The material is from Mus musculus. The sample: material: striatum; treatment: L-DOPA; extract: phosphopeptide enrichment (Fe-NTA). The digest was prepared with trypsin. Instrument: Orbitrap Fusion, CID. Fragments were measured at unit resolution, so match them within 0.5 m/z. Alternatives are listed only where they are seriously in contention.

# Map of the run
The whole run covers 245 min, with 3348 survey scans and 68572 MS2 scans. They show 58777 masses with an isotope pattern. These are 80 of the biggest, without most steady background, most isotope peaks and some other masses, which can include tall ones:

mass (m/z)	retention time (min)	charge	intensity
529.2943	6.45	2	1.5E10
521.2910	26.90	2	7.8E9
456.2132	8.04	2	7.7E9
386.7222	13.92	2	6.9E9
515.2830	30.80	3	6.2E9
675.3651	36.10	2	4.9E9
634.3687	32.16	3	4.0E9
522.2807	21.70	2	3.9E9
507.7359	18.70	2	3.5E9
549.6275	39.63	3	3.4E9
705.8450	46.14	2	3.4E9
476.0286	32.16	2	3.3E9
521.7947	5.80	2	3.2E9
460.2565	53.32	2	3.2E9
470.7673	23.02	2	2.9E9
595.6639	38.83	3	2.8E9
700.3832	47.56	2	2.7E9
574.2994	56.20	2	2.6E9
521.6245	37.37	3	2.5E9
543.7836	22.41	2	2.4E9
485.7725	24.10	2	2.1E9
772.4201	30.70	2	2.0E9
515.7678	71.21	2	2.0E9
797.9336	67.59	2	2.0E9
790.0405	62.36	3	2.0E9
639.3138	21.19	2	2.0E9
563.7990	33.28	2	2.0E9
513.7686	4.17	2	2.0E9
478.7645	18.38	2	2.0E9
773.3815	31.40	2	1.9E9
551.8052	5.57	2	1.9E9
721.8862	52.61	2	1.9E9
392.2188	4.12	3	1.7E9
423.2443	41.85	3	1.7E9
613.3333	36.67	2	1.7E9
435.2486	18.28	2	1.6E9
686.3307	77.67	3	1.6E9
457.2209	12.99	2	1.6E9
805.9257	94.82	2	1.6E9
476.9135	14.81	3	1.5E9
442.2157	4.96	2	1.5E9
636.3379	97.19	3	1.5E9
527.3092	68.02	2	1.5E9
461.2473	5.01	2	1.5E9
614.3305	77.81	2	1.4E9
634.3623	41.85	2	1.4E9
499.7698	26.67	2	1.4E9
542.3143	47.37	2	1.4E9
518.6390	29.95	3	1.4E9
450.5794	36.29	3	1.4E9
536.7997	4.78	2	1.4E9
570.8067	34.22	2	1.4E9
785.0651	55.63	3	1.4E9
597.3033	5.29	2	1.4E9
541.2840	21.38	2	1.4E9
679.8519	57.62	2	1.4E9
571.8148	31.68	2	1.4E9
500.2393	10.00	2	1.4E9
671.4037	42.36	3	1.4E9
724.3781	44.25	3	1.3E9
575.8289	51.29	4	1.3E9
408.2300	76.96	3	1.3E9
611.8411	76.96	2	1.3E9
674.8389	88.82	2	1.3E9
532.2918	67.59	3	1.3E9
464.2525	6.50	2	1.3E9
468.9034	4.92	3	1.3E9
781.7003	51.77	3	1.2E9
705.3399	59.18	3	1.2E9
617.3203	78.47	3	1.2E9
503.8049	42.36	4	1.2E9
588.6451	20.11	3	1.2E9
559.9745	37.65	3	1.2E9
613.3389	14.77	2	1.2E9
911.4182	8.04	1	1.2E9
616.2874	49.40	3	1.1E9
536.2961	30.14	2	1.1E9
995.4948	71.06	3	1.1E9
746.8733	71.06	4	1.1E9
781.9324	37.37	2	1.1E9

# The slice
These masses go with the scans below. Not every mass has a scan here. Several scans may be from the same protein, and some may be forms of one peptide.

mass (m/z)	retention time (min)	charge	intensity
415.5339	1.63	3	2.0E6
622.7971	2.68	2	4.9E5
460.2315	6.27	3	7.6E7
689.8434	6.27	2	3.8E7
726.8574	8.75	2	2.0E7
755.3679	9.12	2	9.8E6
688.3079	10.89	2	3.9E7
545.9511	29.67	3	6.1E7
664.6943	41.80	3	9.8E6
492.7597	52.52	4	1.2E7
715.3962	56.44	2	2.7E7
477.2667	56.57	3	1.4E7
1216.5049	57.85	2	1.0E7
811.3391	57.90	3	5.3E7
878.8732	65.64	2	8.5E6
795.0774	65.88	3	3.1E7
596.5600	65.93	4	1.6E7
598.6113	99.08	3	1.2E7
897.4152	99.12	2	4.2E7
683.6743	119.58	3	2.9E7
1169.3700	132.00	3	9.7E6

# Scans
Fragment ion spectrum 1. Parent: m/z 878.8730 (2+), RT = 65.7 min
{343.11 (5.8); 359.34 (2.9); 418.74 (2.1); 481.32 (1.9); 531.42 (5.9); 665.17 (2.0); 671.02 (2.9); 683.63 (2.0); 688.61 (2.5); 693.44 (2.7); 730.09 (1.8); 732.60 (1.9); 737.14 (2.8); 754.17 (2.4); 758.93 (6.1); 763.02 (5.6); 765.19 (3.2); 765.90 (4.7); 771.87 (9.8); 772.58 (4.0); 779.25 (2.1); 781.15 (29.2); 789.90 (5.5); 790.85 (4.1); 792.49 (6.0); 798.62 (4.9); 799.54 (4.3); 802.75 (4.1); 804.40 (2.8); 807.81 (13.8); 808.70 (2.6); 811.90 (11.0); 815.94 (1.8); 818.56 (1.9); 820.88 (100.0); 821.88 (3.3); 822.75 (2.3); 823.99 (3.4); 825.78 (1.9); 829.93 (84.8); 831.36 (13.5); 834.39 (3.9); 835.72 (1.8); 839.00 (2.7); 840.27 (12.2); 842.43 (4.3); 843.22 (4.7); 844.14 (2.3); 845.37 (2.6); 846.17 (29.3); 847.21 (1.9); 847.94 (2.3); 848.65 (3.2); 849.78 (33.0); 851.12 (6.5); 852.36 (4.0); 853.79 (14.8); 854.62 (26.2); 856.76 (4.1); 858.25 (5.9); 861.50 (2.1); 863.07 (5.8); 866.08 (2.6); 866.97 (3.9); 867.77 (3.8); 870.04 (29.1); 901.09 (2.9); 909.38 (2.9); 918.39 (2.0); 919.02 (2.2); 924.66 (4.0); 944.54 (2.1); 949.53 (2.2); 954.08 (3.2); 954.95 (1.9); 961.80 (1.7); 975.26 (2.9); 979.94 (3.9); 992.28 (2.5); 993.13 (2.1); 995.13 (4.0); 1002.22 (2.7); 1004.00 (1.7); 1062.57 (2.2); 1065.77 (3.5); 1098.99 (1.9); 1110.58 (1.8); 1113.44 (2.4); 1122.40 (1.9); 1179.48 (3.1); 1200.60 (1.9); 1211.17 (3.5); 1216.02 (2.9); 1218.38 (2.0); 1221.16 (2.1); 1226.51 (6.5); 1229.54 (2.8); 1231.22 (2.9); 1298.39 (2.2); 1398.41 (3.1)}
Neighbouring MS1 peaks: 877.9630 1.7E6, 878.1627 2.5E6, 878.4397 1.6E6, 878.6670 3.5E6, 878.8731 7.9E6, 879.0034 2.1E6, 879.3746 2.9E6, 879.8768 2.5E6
Peak labels:
343.11 → y3
359.34 → b1
531.42 → b3
798.62 → b6-H3PO4
829.93 → p-H3PO4 2+
861.50 → y7
870.04 → p-H2O 2+
1062.57 → b8-H3PO4
1226.51 → y10
1229.54 → b9-H2O
Proposed peptides:
- (tmt)-ETAPTS(ph)TYSS(ph)PAR	20%
- (tmt)-ETAPTSTYS(ph)S(ph)PAR	15%
- (tmt)-ETAPTS(ph)TYS(ph)SPAR	10%
- (tmt)-ETAPT(ph)STYSS(ph)PAR	10%
- another sequence or form	45%
From: Heat shock 70 kDa protein 12A (Hspa12a, Q8K0U4), if the peptide is right

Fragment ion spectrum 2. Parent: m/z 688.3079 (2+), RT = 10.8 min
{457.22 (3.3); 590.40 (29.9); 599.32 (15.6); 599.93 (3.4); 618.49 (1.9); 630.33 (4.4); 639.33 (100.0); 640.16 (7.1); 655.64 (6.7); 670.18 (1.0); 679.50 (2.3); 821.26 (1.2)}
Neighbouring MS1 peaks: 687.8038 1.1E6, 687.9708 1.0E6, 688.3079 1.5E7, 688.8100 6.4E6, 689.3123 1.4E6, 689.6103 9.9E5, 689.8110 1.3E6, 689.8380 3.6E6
Peak labels:
457.22 → y4
639.33 → p-H3PO4 2+
679.50 → p-H2O 2+
821.26 → b6-H3PO4
Proposed peptides:
- (tmt)-RGAS(ph)AS(ph)PQGR	60%
- another sequence or form	40%
From: Serine/arginine repetitive matrix protein 1 (Srrm1, Q52KI8), if the peptide is right

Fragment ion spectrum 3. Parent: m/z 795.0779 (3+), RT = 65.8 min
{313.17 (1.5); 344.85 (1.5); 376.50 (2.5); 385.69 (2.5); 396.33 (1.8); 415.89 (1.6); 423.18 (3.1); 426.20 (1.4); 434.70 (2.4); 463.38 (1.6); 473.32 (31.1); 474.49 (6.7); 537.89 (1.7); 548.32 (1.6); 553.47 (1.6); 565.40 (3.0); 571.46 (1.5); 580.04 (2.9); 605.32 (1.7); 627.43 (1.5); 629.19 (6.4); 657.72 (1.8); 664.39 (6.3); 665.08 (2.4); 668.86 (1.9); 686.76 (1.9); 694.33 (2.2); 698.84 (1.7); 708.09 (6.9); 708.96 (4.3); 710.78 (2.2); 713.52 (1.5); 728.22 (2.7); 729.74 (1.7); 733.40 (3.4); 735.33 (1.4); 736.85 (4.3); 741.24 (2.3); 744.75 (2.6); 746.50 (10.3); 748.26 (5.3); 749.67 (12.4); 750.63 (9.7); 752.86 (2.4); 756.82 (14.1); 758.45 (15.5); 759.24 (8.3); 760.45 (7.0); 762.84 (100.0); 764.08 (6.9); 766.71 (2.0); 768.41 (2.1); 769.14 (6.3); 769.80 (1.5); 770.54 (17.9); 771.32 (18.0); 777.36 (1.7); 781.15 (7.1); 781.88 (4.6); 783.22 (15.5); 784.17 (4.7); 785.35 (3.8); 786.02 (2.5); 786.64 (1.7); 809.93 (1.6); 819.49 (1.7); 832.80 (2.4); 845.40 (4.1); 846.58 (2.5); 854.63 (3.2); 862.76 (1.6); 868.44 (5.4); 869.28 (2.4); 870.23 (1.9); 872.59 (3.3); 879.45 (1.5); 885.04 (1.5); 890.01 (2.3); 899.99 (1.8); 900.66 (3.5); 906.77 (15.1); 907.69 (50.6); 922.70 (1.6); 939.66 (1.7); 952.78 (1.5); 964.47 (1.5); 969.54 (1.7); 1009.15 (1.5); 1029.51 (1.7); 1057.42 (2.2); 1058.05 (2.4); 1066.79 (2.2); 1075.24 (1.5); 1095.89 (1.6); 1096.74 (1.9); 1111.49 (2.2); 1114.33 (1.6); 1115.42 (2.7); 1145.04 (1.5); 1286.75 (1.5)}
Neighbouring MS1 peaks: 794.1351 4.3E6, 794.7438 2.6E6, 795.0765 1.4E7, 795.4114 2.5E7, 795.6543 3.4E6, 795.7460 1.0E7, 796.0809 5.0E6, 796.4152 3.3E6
Peak labels:
385.69 → y5-H3PO4 2+
473.32 → y2
474.49 → y2 iso1
664.39 → b8 2+
708.09 → b9 2+
749.67 → b10-H2O 2+
758.45 → b10 2+
762.84 → p-H3PO4 3+
771.32 → y4
845.40 → b3
846.58 → b3 iso1
868.44 → y5
869.28 → y5 iso1
872.59 → b12 2+
906.77 → b13-H3PO4 2+
Proposed peptides:
- (tmt)-EK(tmt)EPGEQASTPMS(ph)PK(tmt)	99%
From: Huntingtin (Htt, P42859)

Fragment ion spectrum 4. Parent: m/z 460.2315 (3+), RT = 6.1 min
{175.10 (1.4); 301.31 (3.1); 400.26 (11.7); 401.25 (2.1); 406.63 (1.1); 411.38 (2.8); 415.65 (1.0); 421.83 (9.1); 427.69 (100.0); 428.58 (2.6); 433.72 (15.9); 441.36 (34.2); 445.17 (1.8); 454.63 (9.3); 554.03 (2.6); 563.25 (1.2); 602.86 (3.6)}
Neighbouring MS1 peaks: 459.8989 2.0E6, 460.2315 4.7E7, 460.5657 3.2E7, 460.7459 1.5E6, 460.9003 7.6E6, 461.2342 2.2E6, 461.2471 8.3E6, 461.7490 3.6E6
Peak labels:
175.10 → y1
301.31 → b4 2+
400.26 → y3
401.25 → y3 iso1
427.69 → p-H3PO4 3+
441.36 → b7-H3PO4 2+
454.63 → p-H2O 3+
554.03 → b9-H3PO4 2+
602.86 → b9 2+
Proposed peptides:
- (tmt)-GTGRPNS(ph)PQR	90%
From: CD2 antigen cytoplasmic tail-binding protein 2 (Cd2bp2, Q9CWK3)

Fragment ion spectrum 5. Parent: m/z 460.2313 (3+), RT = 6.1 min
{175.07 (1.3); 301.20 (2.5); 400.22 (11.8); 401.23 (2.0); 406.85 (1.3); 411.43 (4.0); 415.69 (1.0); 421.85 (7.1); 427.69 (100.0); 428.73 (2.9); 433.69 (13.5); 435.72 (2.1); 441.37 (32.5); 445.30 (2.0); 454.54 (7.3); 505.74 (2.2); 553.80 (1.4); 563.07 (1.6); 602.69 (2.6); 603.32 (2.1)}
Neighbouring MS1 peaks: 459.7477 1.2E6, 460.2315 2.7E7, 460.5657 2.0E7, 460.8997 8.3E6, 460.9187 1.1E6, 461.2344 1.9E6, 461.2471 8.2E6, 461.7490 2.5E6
Same precursor as scan 4 and at about the same time. The peaks in common include scan 4's b4 2+, b9 2+, y1 and y3.
Peak labels:
175.07 → y1
301.20 → b4 2+
400.22 → y3
401.23 → y3 iso1
427.69 → p-H3PO4 3+
441.37 → b7-H3PO4 2+
445.30 → b3
454.54 → p-H2O 3+
602.69 → b9 2+
Proposed peptides:
- (tmt)-GTGRPNS(ph)PQR	95%
From: CD2 antigen cytoplasmic tail-binding protein 2 (Cd2bp2, Q9CWK3)

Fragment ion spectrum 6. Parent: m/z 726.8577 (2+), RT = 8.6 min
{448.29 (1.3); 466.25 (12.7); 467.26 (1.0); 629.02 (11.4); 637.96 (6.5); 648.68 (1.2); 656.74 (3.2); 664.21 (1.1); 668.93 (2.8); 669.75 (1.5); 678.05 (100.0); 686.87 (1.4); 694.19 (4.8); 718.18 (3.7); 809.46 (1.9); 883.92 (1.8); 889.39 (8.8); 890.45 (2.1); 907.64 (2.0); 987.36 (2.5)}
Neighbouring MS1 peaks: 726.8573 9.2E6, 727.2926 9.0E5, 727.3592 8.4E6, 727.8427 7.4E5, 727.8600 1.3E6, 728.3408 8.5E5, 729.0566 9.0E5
Peak labels:
466.25 → y4
467.26 → y4 iso1
678.05 → p-H3PO4 2+
889.39 → b5-H3PO4
890.45 → b5-H3PO4 iso1
987.36 → b5
Proposed peptides:
- (tmt)-RRS(ph)PT(ph)PPPR	60%
- another sequence or form	40%
From: Serine/arginine repetitive matrix protein 1 (Srrm1, Q52KI8), if the peptide is right

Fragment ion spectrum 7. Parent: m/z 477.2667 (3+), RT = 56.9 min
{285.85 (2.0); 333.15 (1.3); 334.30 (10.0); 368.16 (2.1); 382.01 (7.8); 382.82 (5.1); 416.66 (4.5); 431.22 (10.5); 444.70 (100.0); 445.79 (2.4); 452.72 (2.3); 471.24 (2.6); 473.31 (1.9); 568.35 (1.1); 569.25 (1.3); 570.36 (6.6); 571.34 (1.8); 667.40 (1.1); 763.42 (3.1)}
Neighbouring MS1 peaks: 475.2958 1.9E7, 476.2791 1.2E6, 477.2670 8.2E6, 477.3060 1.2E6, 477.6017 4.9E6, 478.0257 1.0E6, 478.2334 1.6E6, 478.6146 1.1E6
Peak labels:
285.85 → y3 2+
334.30 → y4 2+
444.70 → p-H3PO4 3+
471.24 → b3-H3PO4
473.31 → y2
568.35 → b4-H3PO4
569.25 → b3
570.36 → y3
571.34 → y3 iso1
667.40 → y4
763.42 → b5
Proposed peptides:
- (tmt)-TAS(ph)PPPPPK(tmt)	90%
- (tmt)-T(ph)ASPPPPPK(tmt)	10%
From: Serine/arginine repetitive matrix protein 1 (Srrm1, Q52KI8)

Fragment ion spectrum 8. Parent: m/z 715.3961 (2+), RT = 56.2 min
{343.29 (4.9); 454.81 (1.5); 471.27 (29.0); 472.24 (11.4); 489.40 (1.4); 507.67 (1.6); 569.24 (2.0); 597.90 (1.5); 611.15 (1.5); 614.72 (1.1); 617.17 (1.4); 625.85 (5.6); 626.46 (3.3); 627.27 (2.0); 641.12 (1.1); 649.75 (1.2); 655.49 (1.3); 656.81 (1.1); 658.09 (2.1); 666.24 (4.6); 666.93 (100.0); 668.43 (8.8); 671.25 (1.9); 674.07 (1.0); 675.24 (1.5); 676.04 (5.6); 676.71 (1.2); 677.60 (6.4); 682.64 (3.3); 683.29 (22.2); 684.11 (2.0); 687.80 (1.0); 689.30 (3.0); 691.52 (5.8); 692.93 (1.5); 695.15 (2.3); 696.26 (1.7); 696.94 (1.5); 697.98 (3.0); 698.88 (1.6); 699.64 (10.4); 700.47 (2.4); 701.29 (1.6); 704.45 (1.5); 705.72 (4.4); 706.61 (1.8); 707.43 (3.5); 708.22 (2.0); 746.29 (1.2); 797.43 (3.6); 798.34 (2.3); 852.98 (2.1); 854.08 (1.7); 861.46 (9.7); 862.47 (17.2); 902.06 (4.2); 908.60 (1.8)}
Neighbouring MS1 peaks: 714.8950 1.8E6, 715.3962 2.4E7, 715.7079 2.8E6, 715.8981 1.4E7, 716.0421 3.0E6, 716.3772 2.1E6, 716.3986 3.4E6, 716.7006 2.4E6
Peak labels:
471.27 → b3-H3PO4
472.24 → b3-H3PO4 iso1
569.24 → b3
666.24 → b4
861.46 → y6
Proposed peptides:
- (tmt)-TAS(ph)PPPPPK(tmt)	80%
- (tmt)-T(ph)ASPPPPPK(tmt)	5%
- another sequence or form	15%
From: Serine/arginine repetitive matrix protein 1 (Srrm1, Q52KI8)

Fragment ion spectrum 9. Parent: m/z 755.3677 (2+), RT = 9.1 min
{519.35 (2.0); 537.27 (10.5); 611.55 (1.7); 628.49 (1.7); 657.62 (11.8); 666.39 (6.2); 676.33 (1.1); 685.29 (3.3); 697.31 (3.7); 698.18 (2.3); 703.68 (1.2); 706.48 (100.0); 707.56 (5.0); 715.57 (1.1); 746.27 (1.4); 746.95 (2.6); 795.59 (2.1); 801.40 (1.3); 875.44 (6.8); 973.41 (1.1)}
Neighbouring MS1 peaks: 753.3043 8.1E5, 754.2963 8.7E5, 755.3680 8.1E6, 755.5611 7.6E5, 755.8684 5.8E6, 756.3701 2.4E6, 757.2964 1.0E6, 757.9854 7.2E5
Peak labels:
537.27 → y5
611.55 → b3-H3PO4
706.48 → p-H3PO4 2+
875.44 → b5-H3PO4
973.41 → b5
Proposed peptides:
- (tmt)-RRS(ph)PS(ph)PPPAR	60%
- another sequence or form	40%
From: Serine/arginine repetitive matrix protein 1 (Srrm1, Q52KI8), if the peptide is right

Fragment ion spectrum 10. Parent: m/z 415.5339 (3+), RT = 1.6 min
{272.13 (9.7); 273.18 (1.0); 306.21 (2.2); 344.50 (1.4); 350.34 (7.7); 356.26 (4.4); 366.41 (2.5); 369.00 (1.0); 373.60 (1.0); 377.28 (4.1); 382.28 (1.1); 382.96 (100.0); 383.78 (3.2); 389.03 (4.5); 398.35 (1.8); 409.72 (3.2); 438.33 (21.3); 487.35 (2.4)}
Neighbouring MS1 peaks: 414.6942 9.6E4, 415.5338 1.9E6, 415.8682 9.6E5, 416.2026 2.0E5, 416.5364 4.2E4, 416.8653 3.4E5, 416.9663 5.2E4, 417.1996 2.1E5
Peak labels:
272.13 → y2
306.21 → b3-H3PO4 2+
382.96 → p-H3PO4 3+
438.33 → b5-H3PO4 2+ or y4-H3PO4
Proposed peptides:
- (tmt)-RRS(ph)PS(ph)PR	90%
From: Serine/arginine repetitive matrix protein 1 (Srrm1, Q52KI8) (or a close relative)

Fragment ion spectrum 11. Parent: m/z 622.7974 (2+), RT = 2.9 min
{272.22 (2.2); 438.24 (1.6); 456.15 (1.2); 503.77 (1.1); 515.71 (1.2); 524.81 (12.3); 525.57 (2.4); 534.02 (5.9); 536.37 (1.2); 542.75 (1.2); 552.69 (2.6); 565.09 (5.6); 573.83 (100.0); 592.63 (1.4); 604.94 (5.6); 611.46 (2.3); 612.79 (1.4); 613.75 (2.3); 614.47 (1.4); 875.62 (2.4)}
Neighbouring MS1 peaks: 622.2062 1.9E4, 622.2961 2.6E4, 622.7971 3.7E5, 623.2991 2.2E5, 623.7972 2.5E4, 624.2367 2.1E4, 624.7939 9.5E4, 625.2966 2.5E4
Peak labels:
272.22 → y2
524.81 → b2-H2O
573.83 → p-H3PO4 2+
611.46 → b3-H3PO4
875.62 → b5-H3PO4
Proposed peptides:
- (tmt)-RRS(ph)PS(ph)PR	99%
From: Serine/arginine repetitive matrix protein 1 (Srrm1, Q52KI8) (or a close relative)

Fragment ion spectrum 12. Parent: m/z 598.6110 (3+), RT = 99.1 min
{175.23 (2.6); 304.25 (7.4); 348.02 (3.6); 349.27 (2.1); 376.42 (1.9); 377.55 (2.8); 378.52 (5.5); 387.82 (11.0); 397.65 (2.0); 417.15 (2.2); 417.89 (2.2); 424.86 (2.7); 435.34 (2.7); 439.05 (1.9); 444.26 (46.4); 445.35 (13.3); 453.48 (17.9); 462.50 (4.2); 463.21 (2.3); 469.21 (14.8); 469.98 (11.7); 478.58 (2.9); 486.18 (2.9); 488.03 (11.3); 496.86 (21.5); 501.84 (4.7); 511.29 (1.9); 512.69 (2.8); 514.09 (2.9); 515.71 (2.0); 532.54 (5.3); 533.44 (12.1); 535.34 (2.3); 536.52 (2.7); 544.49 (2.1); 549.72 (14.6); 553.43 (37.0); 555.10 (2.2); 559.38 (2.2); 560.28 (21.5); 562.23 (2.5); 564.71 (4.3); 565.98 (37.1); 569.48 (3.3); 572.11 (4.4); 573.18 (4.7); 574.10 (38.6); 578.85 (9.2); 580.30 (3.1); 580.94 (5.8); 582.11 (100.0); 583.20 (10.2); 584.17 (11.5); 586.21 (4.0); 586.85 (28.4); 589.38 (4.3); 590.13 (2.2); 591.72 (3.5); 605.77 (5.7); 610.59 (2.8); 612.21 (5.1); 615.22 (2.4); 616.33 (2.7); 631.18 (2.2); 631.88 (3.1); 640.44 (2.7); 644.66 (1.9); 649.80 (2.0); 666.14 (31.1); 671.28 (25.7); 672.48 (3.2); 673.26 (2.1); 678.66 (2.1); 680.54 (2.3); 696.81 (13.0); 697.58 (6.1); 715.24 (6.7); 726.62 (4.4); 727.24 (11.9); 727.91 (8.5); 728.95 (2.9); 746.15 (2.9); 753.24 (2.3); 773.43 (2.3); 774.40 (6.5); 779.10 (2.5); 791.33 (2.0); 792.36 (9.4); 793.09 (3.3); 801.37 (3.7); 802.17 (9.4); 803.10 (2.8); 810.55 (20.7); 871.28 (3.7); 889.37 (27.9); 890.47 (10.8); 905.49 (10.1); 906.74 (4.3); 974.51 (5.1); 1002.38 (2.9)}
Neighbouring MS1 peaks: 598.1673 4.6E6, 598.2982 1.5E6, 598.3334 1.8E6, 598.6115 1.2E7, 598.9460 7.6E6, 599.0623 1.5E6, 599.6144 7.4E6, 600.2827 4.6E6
Peak labels:
175.23 → y1
304.25 → y2
444.26 → b7-H2O 2+
453.48 → b7 2+
486.18 → y4-H3PO4
488.03 → b8-H2O 2+
496.86 → b8 2+
553.43 → b9-H2O 2+
565.98 → p-H3PO4 3+
584.17 → y4
586.85 → y10-H2O 2+
671.28 → y5
672.48 → y5 iso1
696.81 → b12-H3PO4 2+
791.33 → y7-H3PO4
792.36 → b6
802.17 → y6
803.10 → y6 iso1
810.55 → b13 2+
889.37 → y7
890.47 → y7 iso1
905.49 → b7
1002.38 → y8
Proposed peptides:
- (tmt)-SETGSTISMSS(ph)LER	95%
From: Adhesion G protein-coupled receptor B3 (Adgrb3, Q80ZF8)

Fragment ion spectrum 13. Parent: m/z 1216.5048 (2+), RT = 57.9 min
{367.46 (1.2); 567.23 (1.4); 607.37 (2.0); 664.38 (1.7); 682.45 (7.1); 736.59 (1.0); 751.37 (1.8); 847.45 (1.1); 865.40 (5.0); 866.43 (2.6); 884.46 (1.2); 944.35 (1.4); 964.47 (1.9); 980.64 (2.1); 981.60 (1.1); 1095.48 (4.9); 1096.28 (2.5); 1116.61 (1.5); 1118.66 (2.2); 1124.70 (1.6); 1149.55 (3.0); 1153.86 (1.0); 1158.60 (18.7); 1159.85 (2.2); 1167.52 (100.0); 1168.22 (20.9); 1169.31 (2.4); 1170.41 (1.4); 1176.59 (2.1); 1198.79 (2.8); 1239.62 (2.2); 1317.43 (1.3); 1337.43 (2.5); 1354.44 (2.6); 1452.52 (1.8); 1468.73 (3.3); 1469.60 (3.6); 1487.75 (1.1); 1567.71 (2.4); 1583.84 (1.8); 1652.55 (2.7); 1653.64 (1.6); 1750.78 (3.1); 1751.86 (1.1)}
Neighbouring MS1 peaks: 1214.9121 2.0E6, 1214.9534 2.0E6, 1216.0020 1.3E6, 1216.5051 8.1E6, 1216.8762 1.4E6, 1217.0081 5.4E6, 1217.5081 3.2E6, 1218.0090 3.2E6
Peak labels:
607.37 → y4
682.45 → b4
751.37 → b5-H3PO4
865.40 → y6
964.47 → b6
980.64 → y7
981.60 → y7 iso1
1095.48 → y8
1096.28 → y8 iso1
1124.70 → b8-H3PO4
1167.52 → p-H3PO4 2+
1239.62 → b9-H3PO4
1337.43 → b9
1354.44 → b10-H3PO4
1468.73 → y11
1469.60 → b11-H3PO4
1567.71 → b11
1652.55 → y13-H3PO4
1653.64 → y13-H3PO4 iso1
1750.78 → y13
1751.86 → y13 iso1
Proposed peptides:
- (tmt)-HSLDS(ph)DEEDDDEEGSSK(tmt)	98%
From: CD2 antigen cytoplasmic tail-binding protein 2 (Cd2bp2, Q9CWK3)

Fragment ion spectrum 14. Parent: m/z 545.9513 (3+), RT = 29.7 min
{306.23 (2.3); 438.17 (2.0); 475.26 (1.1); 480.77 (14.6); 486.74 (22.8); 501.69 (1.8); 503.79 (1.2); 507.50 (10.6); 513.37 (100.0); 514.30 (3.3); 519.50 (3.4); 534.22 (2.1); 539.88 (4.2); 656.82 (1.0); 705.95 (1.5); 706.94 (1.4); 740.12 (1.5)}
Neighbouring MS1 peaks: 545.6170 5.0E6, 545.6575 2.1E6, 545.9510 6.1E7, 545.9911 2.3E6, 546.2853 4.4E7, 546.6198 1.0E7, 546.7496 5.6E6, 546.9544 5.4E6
Peak labels: nothing assigned
Proposed peptides: unknown

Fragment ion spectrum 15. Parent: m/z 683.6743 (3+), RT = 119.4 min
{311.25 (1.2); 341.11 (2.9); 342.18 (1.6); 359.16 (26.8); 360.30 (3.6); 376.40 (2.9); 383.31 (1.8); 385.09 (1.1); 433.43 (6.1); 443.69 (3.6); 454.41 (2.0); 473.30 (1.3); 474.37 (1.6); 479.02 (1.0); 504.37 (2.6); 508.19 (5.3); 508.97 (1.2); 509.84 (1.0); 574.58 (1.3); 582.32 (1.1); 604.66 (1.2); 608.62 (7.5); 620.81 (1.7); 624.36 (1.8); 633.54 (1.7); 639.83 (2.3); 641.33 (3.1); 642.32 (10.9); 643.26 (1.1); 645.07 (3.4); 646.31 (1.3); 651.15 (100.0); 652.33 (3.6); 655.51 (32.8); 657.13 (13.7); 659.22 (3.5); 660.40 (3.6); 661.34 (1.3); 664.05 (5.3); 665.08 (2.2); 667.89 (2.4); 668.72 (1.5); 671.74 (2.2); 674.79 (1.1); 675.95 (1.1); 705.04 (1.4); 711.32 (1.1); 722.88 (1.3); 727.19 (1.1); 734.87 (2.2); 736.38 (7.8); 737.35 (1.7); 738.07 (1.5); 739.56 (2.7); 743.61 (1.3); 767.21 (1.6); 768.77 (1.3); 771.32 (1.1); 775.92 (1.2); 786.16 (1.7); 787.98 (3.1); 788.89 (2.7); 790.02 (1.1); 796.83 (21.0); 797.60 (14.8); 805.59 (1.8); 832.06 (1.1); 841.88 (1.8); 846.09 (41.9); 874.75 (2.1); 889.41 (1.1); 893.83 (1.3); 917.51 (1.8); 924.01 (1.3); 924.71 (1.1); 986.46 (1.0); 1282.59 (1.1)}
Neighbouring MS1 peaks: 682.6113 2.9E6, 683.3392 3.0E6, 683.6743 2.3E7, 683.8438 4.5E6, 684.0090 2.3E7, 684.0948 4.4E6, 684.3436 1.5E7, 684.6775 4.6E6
Peak labels: nothing assigned
Proposed peptides: unidentified

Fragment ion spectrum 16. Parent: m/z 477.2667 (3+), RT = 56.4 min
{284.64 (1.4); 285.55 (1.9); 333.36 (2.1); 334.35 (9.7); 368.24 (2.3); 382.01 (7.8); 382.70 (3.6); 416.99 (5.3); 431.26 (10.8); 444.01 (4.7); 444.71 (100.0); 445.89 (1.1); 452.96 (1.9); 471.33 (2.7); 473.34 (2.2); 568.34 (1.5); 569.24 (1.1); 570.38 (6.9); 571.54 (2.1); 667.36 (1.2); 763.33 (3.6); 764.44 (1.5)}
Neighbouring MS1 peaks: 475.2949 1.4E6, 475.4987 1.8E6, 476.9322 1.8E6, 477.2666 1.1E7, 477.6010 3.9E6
The same precursor as scan 7. The peaks in common include that scan's b5, y2, y3 and y4 2+.
Peak labels:
333.36 → b5-H3PO4 2+
334.35 → y4 2+
431.26 → y6 2+
444.71 → p-H3PO4 3+
473.34 → y2
568.34 → b4-H3PO4
570.38 → y3
571.54 → y3 iso1
763.33 → b5
764.44 → y5
Proposed peptides:
- (tmt)-TAS(ph)PPPPPK(tmt)	85%
- (tmt)-T(ph)ASPPPPPK(tmt)	15%
From: Serine/arginine repetitive matrix protein 1 (Srrm1, Q52KI8)

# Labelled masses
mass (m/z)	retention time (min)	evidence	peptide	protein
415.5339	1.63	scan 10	(tmt)-RRS(ph)PS(ph)PR	Srrm1 (or a close relative)
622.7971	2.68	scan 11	(tmt)-RRS(ph)PS(ph)PR	Srrm1 (or a close relative)
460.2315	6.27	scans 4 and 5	(tmt)-GTGRPNS(ph)PQR	Cd2bp2
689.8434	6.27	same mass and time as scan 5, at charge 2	(tmt)-GTGRPNS(ph)PQR	Cd2bp2
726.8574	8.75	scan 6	(tmt)-RRS(ph)PT(ph)PPPR (uncertain)	Srrm1, if the peptide is right
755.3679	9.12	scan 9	(tmt)-RRS(ph)PS(ph)PPPAR (uncertain)	Srrm1, if the peptide is right
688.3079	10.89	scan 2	(tmt)-RGAS(ph)AS(ph)PQGR (uncertain)	Srrm1, if the peptide is right
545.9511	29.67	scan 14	unknown	-
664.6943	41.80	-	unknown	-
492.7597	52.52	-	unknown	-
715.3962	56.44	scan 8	(tmt)-TAS(ph)PPPPPK(tmt) (site uncertain)	Srrm1
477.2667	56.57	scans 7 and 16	(tmt)-TAS(ph)PPPPPK(tmt) (site uncertain)	Srrm1
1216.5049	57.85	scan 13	(tmt)-HSLDS(ph)DEEDDDEEGSSK(tmt)	Cd2bp2
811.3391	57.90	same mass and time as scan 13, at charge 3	(tmt)-HSLDS(ph)DEEDDDEEGSSK(tmt)	Cd2bp2
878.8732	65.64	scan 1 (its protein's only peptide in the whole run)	(tmt)-ETAPTS(ph)TYSS(ph)PAR (only a guess)	Hspa12a, if the peptide is right (rests on one peptide)
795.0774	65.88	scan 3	(tmt)-EK(tmt)EPGEQASTPMS(ph)PK(tmt)	Htt
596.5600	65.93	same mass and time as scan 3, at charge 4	(tmt)-EK(tmt)EPGEQASTPMS(ph)PK(tmt)	Htt
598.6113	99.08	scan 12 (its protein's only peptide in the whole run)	(tmt)-SETGSTISMSS(ph)LER	Adgrb3 (rests on one peptide)
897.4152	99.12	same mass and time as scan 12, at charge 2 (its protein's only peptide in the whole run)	(tmt)-SETGSTISMSS(ph)LER	Adgrb3 (rests on one peptide)
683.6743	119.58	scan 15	unknown	-
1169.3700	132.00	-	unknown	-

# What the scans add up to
- Scans 4, 5 and 13: 2 peptides of CD2 antigen cytoplasmic tail-binding protein 2 (Cd2bp2, Q9CWK3). These scans cover residues 45-61 and 190-199 of its 342 residues.
- Scans 7, 8, 10, 11 and 16: 2 peptides of Serine/arginine repetitive matrix protein 1 (Srrm1, Q52KI8). These scans cover residues 607-613 and 633-641 of its 946 residues. 1 of the peptides could also come from a close relative. Scans 2, 6 and 9 may belong here too.